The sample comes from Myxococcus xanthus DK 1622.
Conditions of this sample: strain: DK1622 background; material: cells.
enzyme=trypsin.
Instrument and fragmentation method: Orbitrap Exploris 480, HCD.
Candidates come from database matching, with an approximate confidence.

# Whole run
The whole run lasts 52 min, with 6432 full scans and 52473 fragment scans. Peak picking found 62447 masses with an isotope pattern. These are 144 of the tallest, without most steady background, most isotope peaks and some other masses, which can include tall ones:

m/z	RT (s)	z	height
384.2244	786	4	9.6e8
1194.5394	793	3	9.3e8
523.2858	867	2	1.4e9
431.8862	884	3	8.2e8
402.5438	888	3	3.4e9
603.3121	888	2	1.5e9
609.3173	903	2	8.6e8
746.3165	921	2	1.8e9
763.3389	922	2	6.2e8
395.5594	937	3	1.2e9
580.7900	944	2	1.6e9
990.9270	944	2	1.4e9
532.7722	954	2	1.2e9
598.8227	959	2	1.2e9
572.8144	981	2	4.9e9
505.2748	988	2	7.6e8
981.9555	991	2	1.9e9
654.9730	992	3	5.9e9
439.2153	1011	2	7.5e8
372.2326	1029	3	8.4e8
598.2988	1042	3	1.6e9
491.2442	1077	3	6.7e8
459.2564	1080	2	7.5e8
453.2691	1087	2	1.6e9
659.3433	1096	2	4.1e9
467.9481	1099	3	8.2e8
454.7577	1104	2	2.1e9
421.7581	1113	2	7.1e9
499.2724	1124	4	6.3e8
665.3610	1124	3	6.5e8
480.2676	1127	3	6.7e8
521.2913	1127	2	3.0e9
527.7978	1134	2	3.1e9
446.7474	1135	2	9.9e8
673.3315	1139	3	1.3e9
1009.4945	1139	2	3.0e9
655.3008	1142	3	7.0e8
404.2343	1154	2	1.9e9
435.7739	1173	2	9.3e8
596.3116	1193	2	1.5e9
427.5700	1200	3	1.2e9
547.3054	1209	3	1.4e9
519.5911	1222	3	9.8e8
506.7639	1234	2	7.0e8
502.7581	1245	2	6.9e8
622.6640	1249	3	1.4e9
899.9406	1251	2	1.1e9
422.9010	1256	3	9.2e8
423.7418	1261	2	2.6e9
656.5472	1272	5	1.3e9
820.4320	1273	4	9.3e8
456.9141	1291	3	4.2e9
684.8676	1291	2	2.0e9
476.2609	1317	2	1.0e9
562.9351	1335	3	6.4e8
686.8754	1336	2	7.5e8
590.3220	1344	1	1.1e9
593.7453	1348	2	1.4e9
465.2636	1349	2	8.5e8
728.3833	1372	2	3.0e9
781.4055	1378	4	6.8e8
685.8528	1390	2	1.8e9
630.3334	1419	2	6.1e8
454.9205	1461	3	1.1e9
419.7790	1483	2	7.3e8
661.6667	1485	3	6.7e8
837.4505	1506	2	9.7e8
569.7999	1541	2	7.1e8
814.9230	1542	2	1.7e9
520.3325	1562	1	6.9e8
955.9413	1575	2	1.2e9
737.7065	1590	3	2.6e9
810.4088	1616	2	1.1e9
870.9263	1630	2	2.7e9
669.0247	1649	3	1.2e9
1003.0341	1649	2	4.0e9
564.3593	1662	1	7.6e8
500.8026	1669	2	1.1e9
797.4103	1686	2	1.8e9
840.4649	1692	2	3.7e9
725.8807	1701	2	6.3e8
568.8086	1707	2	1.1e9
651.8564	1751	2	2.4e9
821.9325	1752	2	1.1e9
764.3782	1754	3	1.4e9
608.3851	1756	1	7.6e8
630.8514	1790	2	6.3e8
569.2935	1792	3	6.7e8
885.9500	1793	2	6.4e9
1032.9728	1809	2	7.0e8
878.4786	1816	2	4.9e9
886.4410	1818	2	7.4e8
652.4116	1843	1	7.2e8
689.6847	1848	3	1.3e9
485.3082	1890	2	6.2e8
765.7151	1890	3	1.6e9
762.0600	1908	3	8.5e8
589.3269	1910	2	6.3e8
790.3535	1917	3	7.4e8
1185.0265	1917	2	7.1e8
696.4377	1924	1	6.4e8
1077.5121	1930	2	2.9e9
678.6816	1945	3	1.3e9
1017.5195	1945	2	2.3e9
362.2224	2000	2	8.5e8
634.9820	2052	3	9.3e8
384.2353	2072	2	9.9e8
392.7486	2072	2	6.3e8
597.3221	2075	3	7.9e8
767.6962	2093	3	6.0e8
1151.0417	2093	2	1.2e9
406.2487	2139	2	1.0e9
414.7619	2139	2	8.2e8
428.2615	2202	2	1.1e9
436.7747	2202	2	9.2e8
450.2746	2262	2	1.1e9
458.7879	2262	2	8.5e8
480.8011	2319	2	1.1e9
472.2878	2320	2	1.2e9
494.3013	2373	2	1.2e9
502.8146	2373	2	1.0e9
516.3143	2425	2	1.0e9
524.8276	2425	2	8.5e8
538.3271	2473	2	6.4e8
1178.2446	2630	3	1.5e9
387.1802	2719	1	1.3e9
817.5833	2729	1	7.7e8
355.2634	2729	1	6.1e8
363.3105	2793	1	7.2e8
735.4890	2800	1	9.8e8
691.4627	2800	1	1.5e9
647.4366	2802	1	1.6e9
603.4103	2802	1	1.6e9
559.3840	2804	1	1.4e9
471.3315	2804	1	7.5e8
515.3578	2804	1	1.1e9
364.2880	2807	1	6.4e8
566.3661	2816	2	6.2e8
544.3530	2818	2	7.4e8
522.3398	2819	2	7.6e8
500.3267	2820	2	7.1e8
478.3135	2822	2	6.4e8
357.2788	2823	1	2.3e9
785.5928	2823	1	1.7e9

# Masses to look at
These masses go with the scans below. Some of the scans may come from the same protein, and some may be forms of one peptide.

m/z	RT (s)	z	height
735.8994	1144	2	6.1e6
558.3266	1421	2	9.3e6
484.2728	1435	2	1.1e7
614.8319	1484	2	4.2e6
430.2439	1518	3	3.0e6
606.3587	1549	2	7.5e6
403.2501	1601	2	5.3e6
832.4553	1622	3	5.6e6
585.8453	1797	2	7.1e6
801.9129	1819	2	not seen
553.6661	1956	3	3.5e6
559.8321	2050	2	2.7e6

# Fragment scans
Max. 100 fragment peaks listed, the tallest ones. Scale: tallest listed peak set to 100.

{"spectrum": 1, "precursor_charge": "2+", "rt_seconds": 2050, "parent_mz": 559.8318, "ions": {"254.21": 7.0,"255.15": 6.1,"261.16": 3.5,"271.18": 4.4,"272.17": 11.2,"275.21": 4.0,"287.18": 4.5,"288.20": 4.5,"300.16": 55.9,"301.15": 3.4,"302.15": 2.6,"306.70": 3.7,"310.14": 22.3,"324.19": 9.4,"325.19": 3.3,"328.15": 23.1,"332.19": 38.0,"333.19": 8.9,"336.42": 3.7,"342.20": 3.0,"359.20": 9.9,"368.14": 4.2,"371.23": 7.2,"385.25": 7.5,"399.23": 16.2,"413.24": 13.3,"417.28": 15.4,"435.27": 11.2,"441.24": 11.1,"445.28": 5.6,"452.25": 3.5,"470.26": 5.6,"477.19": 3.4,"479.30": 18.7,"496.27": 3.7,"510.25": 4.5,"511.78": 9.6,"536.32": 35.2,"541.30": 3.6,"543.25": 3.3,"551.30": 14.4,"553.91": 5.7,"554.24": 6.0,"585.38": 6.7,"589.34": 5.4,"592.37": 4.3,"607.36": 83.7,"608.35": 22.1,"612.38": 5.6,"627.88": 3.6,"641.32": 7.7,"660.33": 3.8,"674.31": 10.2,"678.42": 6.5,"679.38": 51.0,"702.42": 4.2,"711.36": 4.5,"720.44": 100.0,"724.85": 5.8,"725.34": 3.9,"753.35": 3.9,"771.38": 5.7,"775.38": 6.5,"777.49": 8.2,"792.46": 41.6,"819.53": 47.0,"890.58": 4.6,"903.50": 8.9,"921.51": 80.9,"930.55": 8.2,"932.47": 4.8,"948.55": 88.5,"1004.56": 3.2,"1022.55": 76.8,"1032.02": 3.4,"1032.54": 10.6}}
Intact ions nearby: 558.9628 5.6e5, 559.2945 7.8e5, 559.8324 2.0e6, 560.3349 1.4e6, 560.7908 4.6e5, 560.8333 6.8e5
Candidate: AVEVLATFLR, 99%
From: WD domain G-beta repeat/PBS lyase HEAT-like repeat protein (MXAN_0142, Q1DFZ8)
Peaks accounted for: 271.18 = y2-NH3 | 288.20 = y2 | 300.16 = b3 | 324.19 = int(EVL-H2O) | 342.20 = int(EVL) | 371.23 = a4 | 399.23 = b4 | 413.24 = int(EVLA) | 435.27 = y3 | 536.32 = y4 | 607.36 = y5 | 720.44 = y6 | 930.55 = y8-H2O | 948.55 = y8

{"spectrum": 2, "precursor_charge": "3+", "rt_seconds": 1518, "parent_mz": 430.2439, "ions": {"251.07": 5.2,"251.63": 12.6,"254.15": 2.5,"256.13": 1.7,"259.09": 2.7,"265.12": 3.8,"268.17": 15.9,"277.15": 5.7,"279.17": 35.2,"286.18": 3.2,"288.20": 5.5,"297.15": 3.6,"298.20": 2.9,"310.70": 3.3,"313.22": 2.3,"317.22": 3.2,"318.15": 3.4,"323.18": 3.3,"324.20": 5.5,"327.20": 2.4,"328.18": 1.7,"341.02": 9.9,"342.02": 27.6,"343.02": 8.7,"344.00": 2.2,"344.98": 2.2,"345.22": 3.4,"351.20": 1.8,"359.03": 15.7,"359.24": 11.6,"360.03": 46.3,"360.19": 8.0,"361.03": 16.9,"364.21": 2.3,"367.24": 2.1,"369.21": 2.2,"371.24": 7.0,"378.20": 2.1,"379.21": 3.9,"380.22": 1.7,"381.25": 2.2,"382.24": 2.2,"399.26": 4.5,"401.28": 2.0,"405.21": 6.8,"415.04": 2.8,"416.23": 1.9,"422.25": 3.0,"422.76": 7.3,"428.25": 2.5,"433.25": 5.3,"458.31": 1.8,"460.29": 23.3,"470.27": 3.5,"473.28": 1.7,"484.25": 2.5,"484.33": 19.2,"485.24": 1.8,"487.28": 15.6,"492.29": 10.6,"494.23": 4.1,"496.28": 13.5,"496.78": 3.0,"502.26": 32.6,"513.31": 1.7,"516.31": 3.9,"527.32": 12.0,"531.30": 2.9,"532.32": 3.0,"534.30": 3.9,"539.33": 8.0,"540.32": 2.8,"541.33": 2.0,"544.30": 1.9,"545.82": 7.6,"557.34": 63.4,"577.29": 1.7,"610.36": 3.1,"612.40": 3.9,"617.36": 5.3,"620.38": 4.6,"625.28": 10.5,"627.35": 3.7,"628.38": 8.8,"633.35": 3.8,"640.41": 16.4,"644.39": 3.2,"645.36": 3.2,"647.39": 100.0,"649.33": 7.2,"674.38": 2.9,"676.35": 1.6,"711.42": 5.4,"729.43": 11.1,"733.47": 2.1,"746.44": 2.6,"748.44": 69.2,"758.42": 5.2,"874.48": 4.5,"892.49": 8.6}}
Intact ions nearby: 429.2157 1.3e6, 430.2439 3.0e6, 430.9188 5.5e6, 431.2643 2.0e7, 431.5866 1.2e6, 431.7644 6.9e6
Candidate: KALDVLFPTER, 90%
From: WD domain G-beta repeat/PBS lyase HEAT-like repeat protein (MXAN_0142, Q1DFZ8)
Peaks accounted for: 251.63 = y4(2+) | 313.22 = b3 | 405.21 = y3 | 428.25 = b4 | 484.25 = y4-H2O | 485.24 = y4-NH3 | 502.26 = y4 | 527.32 = b5 | 612.40 = a6 | 640.41 = b6 | 649.33 = y5
Likely also present: ATILYTAPTAIR/3 at m/z 430.92, with 286.18 = b3 | 288.20 = y2 | 359.24 = y3 | 399.26 = b4 | 460.29 = y4 | 557.34 = y5 | 628.38 = y6 | 729.43 = y7 | 892.49 = y8

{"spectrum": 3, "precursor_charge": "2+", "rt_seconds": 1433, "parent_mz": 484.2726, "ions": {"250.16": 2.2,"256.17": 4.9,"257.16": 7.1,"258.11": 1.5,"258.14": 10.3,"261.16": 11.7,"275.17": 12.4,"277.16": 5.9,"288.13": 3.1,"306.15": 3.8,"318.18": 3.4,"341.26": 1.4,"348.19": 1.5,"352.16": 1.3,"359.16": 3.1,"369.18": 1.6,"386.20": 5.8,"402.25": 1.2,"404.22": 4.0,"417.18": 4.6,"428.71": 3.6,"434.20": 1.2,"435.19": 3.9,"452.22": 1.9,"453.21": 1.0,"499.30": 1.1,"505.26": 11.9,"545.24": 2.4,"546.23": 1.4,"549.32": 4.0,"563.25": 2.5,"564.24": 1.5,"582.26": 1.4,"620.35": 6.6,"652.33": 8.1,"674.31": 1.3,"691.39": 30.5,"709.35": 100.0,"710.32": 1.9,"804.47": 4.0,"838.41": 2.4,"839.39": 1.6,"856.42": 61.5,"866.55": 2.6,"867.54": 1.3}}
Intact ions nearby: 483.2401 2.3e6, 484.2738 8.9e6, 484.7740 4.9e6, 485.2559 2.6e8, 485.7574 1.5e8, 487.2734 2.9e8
Candidate: YLAAFQVR, 99%
From: Lipoprotein (MXAN_5771, Q1D0B5)
Peaks accounted for: 257.16 = y2-NH3 | 277.16 = b2 | 348.19 = b3 | 402.25 = y3 | 549.32 = y4 | 620.35 = y5 | 691.39 = y6 | 804.47 = y7
Likely also present: IFGFTEQK/2 at m/z 485.25, with 261.16 = b2 | 275.17 = y2 | 318.18 = b3 | 404.22 = y3 | 505.26 = y4 | 652.33 = y5 | 709.35 = y6 | 856.42 = y7

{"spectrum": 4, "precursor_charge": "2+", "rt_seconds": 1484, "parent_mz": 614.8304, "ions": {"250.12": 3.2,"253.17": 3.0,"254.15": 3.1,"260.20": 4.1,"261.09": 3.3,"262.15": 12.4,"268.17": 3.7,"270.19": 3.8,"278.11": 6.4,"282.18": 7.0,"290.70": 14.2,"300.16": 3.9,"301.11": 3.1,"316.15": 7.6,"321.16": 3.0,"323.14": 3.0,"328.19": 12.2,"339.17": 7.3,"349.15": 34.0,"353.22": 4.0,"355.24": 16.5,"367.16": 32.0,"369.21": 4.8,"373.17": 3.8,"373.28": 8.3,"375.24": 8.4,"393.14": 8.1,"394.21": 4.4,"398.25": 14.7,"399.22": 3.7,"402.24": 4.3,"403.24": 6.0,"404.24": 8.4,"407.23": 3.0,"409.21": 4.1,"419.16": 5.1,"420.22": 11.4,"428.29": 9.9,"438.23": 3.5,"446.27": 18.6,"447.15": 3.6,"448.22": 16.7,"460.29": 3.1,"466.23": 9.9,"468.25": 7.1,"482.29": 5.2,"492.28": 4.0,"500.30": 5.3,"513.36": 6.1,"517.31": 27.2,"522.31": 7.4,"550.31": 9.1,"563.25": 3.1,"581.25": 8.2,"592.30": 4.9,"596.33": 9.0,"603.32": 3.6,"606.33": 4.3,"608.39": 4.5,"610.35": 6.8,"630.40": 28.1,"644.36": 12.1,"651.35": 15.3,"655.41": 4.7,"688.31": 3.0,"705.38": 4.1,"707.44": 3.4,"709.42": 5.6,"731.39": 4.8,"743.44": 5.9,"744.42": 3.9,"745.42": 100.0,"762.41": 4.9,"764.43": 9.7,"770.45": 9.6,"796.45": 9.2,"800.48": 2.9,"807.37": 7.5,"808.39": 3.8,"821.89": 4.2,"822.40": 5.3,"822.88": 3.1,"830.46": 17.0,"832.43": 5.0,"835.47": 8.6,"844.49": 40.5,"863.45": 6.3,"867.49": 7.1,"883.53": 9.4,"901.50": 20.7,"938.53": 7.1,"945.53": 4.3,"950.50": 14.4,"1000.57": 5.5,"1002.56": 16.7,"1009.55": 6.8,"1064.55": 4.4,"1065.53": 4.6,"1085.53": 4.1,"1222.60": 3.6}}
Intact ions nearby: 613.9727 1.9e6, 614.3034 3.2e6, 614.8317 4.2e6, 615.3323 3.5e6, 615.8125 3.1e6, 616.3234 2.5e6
Candidate: EPGTVDLAALSR, 99%
From: WD domain G-beta repeat/PBS lyase HEAT-like repeat protein (MXAN_0142, Q1DFZ8)
Peaks accounted for: 262.15 = y2 | 300.16 = int(DLA) | 316.15 = int(TVD) | 328.19 = int(VDL) | 367.16 = b4-H2O | 373.17 = int(GTVD) | 375.24 = y3 | 399.22 = int(VDLA) | 446.27 = y4 | 466.23 = b5-H2O | 517.31 = y5 | 550.31 = y11(2+) | 581.25 = b6-H2O | 630.40 = y6 | 745.42 = y7 | 844.49 = y8 | 1002.56 = y10
Likely also present: YNDAIEALYR/2 at m/z 614.30, with 278.11 = b2 | 393.14 = b3 | 522.31 = y4 | 651.35 = y5 | 764.43 = y6 | 835.47 = y7 | 950.50 = y8

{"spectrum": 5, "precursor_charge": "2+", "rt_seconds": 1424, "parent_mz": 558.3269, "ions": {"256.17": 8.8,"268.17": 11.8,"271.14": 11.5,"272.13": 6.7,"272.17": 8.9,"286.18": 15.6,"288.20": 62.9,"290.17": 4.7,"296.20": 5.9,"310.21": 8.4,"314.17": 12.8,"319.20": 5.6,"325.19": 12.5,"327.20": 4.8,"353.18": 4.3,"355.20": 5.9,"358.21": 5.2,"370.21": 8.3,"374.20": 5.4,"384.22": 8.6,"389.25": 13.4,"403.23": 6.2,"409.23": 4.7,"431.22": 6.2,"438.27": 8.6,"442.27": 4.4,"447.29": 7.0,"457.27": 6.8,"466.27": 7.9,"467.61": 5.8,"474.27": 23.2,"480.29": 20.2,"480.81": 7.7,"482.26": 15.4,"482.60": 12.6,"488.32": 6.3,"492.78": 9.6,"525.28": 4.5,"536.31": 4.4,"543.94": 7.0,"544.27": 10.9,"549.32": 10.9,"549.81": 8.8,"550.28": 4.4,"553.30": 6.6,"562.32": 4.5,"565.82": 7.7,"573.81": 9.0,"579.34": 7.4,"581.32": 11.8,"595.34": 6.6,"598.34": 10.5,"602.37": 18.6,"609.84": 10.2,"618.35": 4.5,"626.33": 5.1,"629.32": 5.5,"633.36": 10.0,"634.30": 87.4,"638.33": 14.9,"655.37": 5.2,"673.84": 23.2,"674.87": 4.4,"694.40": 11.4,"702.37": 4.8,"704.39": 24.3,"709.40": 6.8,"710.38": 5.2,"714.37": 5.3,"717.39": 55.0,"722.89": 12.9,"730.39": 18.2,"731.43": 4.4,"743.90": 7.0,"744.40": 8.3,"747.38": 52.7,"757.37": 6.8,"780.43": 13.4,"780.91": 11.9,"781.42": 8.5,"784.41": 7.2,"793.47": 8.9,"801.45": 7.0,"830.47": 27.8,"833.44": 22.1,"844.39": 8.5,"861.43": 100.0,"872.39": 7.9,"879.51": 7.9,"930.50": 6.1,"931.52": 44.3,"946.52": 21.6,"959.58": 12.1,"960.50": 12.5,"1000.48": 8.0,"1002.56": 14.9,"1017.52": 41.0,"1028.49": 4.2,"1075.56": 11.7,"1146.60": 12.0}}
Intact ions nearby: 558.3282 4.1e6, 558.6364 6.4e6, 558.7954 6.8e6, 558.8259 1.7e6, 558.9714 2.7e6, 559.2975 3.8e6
Candidate: LATLDNVTLR, 99%
From: WD domain G-beta repeat/PBS lyase HEAT-like repeat protein (MXAN_0142, Q1DFZ8)
Peaks accounted for: 268.17 = b3-H2O | 286.18 = b3 | 288.20 = y2 | 389.25 = y3 | 466.27 = y8(2+) | 488.32 = y4 | 492.78 = y9-H2O(2+) | 549.32 = precursor-H2O(2+) | 549.81 = precursor-NH3(2+) | 602.37 = y5 | 717.39 = y6 | 830.47 = y7 | 931.52 = y8 | 1002.56 = y9
Likely also present: VGVNLC(+57.02)ADLR/2 at m/z 558.80, with 256.17 = b3 | 370.21 = b4 | 403.23 = y3 | 474.27 = y4 | 634.30 = y5 | 747.38 = y6 | 861.43 = y7 | 960.50 = y8 | 1017.52 = y9

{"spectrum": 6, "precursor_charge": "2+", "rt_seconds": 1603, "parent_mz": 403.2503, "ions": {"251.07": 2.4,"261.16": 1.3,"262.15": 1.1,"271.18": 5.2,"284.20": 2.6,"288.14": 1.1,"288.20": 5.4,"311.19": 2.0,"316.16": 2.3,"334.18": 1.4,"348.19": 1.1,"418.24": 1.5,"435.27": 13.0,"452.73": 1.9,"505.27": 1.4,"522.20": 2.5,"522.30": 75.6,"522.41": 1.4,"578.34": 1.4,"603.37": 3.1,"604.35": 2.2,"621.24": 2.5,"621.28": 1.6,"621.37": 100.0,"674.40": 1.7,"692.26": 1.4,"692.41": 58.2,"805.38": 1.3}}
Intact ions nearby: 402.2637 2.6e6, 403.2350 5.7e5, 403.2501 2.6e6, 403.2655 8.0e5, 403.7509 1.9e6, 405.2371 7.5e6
Candidate: LAVSFLR, 99%
From: WD domain G-beta repeat/PBS lyase HEAT-like repeat protein (MXAN_0142, Q1DFZ8)
Peaks accounted for: 261.16 = int(FL) | 271.18 = y2-NH3 | 284.20 = b3 | 288.20 = y2 | 311.19 = y5(2+) | 316.16 = int(VSF-H2O) | 334.18 = int(VSF) | 348.19 = int(SFL) | 435.27 = y3 | 505.27 = y4-NH3 | 522.30 = y4 | 603.37 = y5-H2O | 604.35 = y5-NH3 | 621.37 = y5 | 674.40 = y6-H2O | 692.41 = y6

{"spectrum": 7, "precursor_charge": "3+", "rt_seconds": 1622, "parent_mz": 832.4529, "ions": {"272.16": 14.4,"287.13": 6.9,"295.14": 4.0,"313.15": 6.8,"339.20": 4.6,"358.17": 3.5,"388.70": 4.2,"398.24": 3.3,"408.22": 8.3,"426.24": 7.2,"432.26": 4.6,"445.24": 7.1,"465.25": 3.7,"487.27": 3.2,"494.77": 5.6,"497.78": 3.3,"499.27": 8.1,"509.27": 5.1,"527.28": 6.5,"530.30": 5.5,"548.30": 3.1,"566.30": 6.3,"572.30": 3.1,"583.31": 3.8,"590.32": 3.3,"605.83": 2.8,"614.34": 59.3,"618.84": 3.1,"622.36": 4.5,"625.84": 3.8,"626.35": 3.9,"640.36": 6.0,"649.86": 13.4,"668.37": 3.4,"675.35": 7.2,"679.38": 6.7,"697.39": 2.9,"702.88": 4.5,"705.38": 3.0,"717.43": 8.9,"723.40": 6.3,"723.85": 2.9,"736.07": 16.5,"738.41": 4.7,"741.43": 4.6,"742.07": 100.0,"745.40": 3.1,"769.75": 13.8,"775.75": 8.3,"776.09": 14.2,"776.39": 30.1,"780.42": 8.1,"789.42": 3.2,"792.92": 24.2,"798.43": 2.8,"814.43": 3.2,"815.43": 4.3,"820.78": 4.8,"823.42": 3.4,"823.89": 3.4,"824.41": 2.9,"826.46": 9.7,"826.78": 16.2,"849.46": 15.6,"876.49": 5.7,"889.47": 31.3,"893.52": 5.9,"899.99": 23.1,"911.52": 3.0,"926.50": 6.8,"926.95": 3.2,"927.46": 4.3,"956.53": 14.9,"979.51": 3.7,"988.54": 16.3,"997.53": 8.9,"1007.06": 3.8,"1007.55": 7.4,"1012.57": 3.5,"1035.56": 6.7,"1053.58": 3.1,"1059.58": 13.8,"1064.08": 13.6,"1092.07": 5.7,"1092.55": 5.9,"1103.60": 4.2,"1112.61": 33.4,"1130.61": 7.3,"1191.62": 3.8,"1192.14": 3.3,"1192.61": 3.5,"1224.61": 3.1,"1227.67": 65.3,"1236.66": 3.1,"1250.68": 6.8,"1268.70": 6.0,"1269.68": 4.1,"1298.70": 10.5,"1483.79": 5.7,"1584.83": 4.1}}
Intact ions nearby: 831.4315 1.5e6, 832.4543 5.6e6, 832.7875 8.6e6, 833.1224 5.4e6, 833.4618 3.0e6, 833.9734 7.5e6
Candidate: LGTPGGTLTLTGQAPAAVLTNEKER, 99%
From: WD domain G-beta repeat/PBS lyase HEAT-like repeat protein (MXAN_0142, Q1DFZ8)
Peaks accounted for: 272.16 = b3 | 287.13 = y2-NH3 | 313.15 = int(GTPG) | 339.20 = int(PAAV) | 358.17 = int(TGQA) | 388.70 = y6(2+) | 398.24 = a5 | 408.22 = b5-H2O | 426.24 = b5 | 432.26 = y3 | 445.24 = y7(2+) | 465.25 = b6-H2O | 494.77 = y8(2+) | 527.28 = int(PGGTLT) | 530.30 = y9(2+) | 566.30 = b7-H2O | 605.83 = y11-NH3(2+) | 614.34 = y11(2+) | 649.86 = y12(2+) | 675.35 = y5 | 679.38 = b8-H2O | 697.39 = b8 | 705.38 = y13-NH3(2+) | 742.07 = y22(3+) | 775.75 = y23(3+) | 776.09 = y23(3+) 13C | 776.39 = y6 | 780.42 = b9-H2O | 792.92 = y15(2+) | 798.43 = b9 | 826.46 = precursor-H2O(3+) | 826.78 = precursor-NH3(3+) | 849.46 = y16(2+) | 889.47 = y7 | 893.52 = b10-H2O | 899.99 = y17(2+) | 911.52 = b10 | 956.53 = y18(2+) | 988.54 = y8 | 1007.06 = y19(2+) | 1012.57 = b11 | 1035.56 = y20(2+) | 1059.58 = y9 | 1064.08 = y21(2+) | 1103.60 = y22-H2O(2+) | 1112.61 = y22(2+) | 1130.61 = y10 | 1191.62 = y24(2+) | 1227.67 = y11 | 1250.68 = b14-H2O | 1268.70 = b14 | 1298.70 = y12 | 1483.79 = y14 | 1584.83 = y15

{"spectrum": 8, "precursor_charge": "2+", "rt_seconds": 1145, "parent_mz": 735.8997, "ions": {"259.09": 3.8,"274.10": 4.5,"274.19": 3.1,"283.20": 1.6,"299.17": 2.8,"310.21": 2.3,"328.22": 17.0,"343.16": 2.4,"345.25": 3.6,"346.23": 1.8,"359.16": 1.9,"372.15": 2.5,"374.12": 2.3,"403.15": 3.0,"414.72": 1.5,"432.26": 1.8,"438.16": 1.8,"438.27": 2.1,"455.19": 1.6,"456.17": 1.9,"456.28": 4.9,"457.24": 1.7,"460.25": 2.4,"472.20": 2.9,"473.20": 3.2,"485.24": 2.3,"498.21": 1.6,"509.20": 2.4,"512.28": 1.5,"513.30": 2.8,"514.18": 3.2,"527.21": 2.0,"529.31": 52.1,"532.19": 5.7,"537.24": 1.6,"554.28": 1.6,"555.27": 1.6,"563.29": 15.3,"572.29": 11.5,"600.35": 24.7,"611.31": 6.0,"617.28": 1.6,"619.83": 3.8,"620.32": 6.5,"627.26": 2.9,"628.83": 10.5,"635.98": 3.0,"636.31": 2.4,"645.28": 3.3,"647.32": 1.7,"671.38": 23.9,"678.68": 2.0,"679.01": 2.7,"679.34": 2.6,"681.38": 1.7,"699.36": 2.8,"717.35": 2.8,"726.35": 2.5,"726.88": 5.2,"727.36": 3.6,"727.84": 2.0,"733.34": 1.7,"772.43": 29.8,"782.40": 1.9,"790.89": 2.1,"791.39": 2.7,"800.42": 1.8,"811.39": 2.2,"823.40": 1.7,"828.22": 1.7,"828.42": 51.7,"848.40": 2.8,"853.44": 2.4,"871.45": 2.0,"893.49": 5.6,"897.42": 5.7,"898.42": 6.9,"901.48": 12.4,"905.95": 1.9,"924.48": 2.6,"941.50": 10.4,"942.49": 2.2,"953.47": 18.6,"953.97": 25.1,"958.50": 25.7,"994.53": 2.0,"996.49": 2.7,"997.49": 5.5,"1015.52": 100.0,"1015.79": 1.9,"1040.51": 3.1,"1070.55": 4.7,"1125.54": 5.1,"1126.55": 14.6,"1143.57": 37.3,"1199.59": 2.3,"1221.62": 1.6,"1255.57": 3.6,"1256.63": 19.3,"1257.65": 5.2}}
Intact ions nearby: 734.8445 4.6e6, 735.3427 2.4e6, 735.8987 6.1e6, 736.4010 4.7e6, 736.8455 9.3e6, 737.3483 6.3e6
Candidate: TLLQGGETAAPGTVR, 99%
From: WD domain G-beta repeat/PBS lyase HEAT-like repeat protein (MXAN_0142, Q1DFZ8)
Peaks accounted for: 274.19 = y2 | 299.17 = int(LQG) | 310.21 = b3-H2O | 328.22 = b3 | 372.15 = int(QGGE) | 432.26 = y4 | 438.27 = b4-H2O | 456.28 = b4 | 512.28 = y5-NH3 | 513.30 = b5 | 529.31 = y5 | 563.29 = y12-H2O(2+) | 572.29 = y12(2+) | 600.35 = y6 | 619.83 = y13-H2O(2+) | 620.32 = y13-NH3(2+) | 628.83 = y13(2+) | 671.38 = y7 | 699.36 = b7 | 772.43 = y8 | 782.40 = b8-H2O | 800.42 = b8 | 853.44 = b9-H2O | 871.45 = b9 | 901.48 = y9 | 924.48 = b10-H2O | 942.49 = b10 | 958.50 = y10 | 1015.52 = y11 | 1126.55 = y12-NH3 | 1143.57 = y12
Likely also present: TGDEELPANELER/2 at m/z 736.85, with 274.10 = b3 | 403.15 = b4 | 532.19 = b5 | 645.28 = b6 | 828.42 = y7 | 941.50 = y8 | 1070.55 = y9 | 1199.59 = y10

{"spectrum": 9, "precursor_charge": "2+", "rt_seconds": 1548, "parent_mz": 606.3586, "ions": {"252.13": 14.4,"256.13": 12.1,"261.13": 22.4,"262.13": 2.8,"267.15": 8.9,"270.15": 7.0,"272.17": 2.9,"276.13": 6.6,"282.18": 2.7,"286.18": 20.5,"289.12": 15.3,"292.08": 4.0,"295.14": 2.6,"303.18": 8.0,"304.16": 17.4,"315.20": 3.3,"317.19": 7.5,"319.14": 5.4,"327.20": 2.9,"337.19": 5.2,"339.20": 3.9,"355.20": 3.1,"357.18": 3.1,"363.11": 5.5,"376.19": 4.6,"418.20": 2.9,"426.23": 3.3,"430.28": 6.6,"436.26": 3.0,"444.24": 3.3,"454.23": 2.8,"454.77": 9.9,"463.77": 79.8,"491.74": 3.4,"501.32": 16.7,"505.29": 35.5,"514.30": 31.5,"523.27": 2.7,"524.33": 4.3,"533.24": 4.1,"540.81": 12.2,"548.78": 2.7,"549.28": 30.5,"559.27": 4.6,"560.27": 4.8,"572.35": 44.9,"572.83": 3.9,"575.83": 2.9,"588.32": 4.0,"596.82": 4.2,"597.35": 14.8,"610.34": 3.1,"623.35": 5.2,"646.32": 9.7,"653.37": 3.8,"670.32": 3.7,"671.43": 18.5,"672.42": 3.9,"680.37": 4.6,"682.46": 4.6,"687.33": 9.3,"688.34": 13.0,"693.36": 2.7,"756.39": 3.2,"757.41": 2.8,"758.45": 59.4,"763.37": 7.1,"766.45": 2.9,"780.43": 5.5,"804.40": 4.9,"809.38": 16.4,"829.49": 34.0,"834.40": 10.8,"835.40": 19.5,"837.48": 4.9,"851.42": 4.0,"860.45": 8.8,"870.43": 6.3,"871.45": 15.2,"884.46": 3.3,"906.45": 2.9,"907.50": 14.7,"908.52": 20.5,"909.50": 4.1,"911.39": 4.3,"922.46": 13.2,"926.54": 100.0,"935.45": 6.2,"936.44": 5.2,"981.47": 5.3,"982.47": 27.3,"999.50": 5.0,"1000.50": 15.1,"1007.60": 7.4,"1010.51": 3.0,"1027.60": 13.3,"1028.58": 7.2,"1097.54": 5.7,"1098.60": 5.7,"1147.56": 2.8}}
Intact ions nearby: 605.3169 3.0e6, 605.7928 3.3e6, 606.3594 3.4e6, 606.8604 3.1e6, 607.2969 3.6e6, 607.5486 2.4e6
Candidate: LATPASVAALAAR, 99%
From: WD domain G-beta repeat/PBS lyase HEAT-like repeat protein (MXAN_0142, Q1DFZ8)
Peaks accounted for: 252.13 = int(ATP-H2O) | 256.13 = int(PAS) | 270.15 = int(ATP) | 286.18 = b3 | 317.19 = y3 | 327.20 = int(AALA) | 355.20 = int(PASV) | 357.18 = int(TPAS) | 430.28 = y4 | 436.26 = b5-H2O | 454.77 = y10-H2O(2+) | 463.77 = y10(2+) | 501.32 = y5 | 505.29 = y11-H2O(2+) | 514.30 = y11(2+) | 540.81 = y12-H2O(2+) | 572.35 = y6 | 597.35 = precursor-H2O(2+) | 671.43 = y7 | 758.45 = y8 | 829.49 = y9 | 908.52 = y10-H2O | 926.54 = y10 | 1027.60 = y11
Likely also present: DIFFQDEAPK/2 at m/z 605.29, with 315.20 = y3 | 376.19 = b3 | 444.24 = y4 | 559.27 = y5 | 687.33 = y6 | 834.40 = y7 | 981.47 = y8

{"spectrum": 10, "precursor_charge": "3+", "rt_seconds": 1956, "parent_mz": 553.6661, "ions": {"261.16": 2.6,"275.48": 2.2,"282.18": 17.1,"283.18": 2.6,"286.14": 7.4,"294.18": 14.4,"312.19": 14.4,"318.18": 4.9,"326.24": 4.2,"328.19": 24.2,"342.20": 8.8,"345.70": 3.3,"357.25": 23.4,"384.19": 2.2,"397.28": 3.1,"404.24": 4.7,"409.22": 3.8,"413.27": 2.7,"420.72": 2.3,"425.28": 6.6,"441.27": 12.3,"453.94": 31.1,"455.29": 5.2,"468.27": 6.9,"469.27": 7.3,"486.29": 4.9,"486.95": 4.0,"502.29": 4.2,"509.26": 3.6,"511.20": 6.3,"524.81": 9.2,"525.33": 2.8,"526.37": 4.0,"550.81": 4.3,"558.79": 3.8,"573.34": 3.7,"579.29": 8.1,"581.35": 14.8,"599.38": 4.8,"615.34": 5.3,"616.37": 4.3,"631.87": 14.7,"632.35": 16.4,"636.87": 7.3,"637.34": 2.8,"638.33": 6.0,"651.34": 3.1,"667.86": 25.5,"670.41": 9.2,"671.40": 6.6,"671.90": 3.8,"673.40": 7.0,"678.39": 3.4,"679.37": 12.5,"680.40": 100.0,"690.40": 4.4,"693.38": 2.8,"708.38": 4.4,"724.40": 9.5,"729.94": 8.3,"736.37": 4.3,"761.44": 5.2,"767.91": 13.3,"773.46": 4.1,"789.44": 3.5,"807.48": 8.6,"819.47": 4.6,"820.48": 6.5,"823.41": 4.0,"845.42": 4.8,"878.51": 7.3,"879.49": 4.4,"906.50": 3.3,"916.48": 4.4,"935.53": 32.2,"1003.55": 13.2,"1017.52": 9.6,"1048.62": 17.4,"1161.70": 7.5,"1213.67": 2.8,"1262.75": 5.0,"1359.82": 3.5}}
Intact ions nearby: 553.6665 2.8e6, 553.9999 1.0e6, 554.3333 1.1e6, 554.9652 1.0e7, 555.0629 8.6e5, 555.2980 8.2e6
Candidate: LSVPTLLGAHALEPLK, 99%
From: WD domain G-beta repeat/PBS lyase HEAT-like repeat protein (MXAN_0142, Q1DFZ8)
Peaks accounted for: 282.18 = b3-H2O | 294.18 = int(PTL-H2O) | 312.19 = int(PTL) | 357.25 = y3 | 404.24 = y7(2+) | 425.28 = int(PTLL) | 453.94 = y13(3+) | 468.27 = y9(2+) | 469.27 = y4-NH3 | 486.29 = y4 | 524.81 = y10(2+) | 581.35 = y11(2+) | 599.38 = y5 | 631.87 = y12(2+) | 670.41 = y6 | 671.40 = y13-H2O(2+) | 671.90 = y13-NH3(2+) | 680.40 = y13(2+) | 729.94 = y14(2+) | 773.46 = y15(2+) | 807.48 = y7 | 878.51 = y8 | 935.53 = y9 | 1048.62 = y10 | 1161.70 = y11 | 1262.75 = y12 | 1359.82 = y13

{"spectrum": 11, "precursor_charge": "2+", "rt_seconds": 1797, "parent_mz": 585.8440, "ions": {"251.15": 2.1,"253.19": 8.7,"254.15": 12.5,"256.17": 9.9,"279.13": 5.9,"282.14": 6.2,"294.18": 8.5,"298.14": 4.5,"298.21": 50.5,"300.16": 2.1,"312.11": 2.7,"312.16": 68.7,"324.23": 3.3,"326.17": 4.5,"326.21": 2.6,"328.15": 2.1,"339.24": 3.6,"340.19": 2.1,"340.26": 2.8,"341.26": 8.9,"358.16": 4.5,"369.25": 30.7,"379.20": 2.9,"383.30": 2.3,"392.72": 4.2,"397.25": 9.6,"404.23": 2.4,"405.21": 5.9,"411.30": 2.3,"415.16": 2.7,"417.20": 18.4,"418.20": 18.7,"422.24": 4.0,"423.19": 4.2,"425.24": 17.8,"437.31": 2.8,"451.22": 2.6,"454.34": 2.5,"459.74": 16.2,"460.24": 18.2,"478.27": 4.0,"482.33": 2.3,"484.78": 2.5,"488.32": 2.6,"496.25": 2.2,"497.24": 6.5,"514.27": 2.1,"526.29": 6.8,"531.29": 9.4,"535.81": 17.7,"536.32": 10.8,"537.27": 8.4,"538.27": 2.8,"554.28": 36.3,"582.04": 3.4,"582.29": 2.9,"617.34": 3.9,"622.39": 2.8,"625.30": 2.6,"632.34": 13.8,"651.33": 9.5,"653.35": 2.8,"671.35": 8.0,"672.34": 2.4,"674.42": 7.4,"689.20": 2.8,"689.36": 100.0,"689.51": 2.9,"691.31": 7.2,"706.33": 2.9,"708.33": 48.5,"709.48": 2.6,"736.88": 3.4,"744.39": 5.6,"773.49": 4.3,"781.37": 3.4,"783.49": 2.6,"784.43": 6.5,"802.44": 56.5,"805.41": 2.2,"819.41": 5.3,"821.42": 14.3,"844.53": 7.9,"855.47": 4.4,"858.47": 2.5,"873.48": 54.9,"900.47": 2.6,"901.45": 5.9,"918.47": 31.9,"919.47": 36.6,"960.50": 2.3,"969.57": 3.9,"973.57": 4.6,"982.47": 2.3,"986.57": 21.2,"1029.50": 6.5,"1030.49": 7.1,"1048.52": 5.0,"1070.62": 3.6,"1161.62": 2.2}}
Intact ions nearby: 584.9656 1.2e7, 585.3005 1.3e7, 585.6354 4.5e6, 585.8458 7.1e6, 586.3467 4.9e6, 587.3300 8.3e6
Candidate: ALLALGTLGDAR, 99%
From: WD domain G-beta repeat/PBS lyase HEAT-like repeat protein (MXAN_0142, Q1DFZ8)
Peaks accounted for: 298.21 = b3 | 369.25 = b4 | 392.72 = y8-H2O(2+) | 411.30 = int(LLAL) | 418.20 = y4 | 454.34 = a5 | 482.33 = b5 | 484.78 = y10-H2O(2+) | 514.27 = y5-NH3 | 531.29 = y5 | 622.39 = b7-H2O | 632.34 = y6 | 671.35 = y7-H2O | 672.34 = y7-NH3 | 689.36 = y7 | 784.43 = y8-H2O | 802.44 = y8 | 855.47 = y9-H2O | 873.48 = y9 | 986.57 = y10
Likely also present: VPEAVSVLLSR/2 at m/z 585.35, with 326.17 = b3 | 488.32 = y4 | 674.42 = y6 | 773.49 = y7 | 844.53 = y8 | 973.57 = y9 | 1070.62 = y10

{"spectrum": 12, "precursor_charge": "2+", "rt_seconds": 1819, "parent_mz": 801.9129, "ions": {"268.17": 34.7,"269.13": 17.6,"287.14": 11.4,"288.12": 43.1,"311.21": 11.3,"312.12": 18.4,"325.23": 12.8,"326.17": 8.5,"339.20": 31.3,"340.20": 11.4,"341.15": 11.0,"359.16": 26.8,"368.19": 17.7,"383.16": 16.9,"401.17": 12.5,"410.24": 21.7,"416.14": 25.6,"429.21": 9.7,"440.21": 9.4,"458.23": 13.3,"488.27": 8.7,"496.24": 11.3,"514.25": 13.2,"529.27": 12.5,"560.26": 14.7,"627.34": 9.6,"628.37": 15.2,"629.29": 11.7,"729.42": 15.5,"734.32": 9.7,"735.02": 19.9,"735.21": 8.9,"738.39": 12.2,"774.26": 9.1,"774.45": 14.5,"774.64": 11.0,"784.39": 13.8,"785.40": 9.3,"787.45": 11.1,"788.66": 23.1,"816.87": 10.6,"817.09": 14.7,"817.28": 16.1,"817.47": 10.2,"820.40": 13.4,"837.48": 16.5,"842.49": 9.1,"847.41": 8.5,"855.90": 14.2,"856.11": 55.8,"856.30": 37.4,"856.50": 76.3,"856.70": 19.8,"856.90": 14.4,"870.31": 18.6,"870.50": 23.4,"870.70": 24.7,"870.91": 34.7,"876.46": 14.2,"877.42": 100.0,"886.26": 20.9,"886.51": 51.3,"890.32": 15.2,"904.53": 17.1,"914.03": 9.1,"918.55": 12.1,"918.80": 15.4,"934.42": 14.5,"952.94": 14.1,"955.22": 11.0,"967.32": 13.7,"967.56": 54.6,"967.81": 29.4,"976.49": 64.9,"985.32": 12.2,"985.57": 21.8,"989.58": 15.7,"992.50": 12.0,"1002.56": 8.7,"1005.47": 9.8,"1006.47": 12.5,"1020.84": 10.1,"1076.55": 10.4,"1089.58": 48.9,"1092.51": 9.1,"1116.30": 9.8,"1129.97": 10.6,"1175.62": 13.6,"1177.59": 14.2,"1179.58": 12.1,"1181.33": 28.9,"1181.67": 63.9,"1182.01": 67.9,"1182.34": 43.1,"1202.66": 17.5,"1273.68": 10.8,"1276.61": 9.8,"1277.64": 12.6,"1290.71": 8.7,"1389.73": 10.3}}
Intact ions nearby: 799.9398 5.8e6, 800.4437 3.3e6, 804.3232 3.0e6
Candidate: EEAALLVGTWTGEAR, 90%
From: WD domain G-beta repeat/PBS lyase HEAT-like repeat protein (MXAN_0142, Q1DFZ8)
Peaks accounted for: 312.12 = b3-H2O | 383.16 = b4-H2O | 401.17 = b4 | 496.24 = b5-H2O | 514.25 = b5 | 627.34 = b6 | 820.40 = y7 | 877.42 = y8 | 976.49 = y9 | 1089.58 = y10 | 1202.66 = y11 | 1273.68 = y12

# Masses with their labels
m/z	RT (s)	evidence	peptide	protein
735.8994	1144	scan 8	TLLQGGETAAPGTVR	WD domain G-beta repeat/PBS lyase HEAT-like repeat protein (Q1DFZ8)
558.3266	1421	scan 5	LATLDNVTLR	WD domain G-beta repeat/PBS lyase HEAT-like repeat protein (Q1DFZ8)
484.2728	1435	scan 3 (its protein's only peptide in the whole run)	YLAAFQVR	Lipoprotein (Q1D0B5) (rests on one peptide)
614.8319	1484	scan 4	EPGTVDLAALSR	WD domain G-beta repeat/PBS lyase HEAT-like repeat protein (Q1DFZ8)
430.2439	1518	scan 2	KALDVLFPTER	WD domain G-beta repeat/PBS lyase HEAT-like repeat protein (Q1DFZ8)
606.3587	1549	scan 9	LATPASVAALAAR	WD domain G-beta repeat/PBS lyase HEAT-like repeat protein (Q1DFZ8)
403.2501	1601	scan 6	LAVSFLR	WD domain G-beta repeat/PBS lyase HEAT-like repeat protein (Q1DFZ8)
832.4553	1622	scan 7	LGTPGGTLTLTGQAPAAVLTNEKER	WD domain G-beta repeat/PBS lyase HEAT-like repeat protein (Q1DFZ8)
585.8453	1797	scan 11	ALLALGTLGDAR	WD domain G-beta repeat/PBS lyase HEAT-like repeat protein (Q1DFZ8)
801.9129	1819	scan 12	EEAALLVGTWTGEAR	WD domain G-beta repeat/PBS lyase HEAT-like repeat protein (Q1DFZ8)
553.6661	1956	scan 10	LSVPTLLGAHALEPLK	WD domain G-beta repeat/PBS lyase HEAT-like repeat protein (Q1DFZ8)
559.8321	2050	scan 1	AVEVLATFLR	WD domain G-beta repeat/PBS lyase HEAT-like repeat protein (Q1DFZ8)

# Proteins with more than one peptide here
- Scans 1, 2, 4, 5, 6, 7, 8, 9, 10, 11 and 12: 11 peptides of WD domain G-beta repeat/PBS lyase HEAT-like repeat protein (MXAN_0142, Q1DFZ8). These scans cover residues 1456-1465, 1482-1494, 1558-1564, 1673-1684, 1816-1826, 1862-1871, 1902-1928, 1977-1991, 2001-2025 and 2094-2109 of its 2179 residues.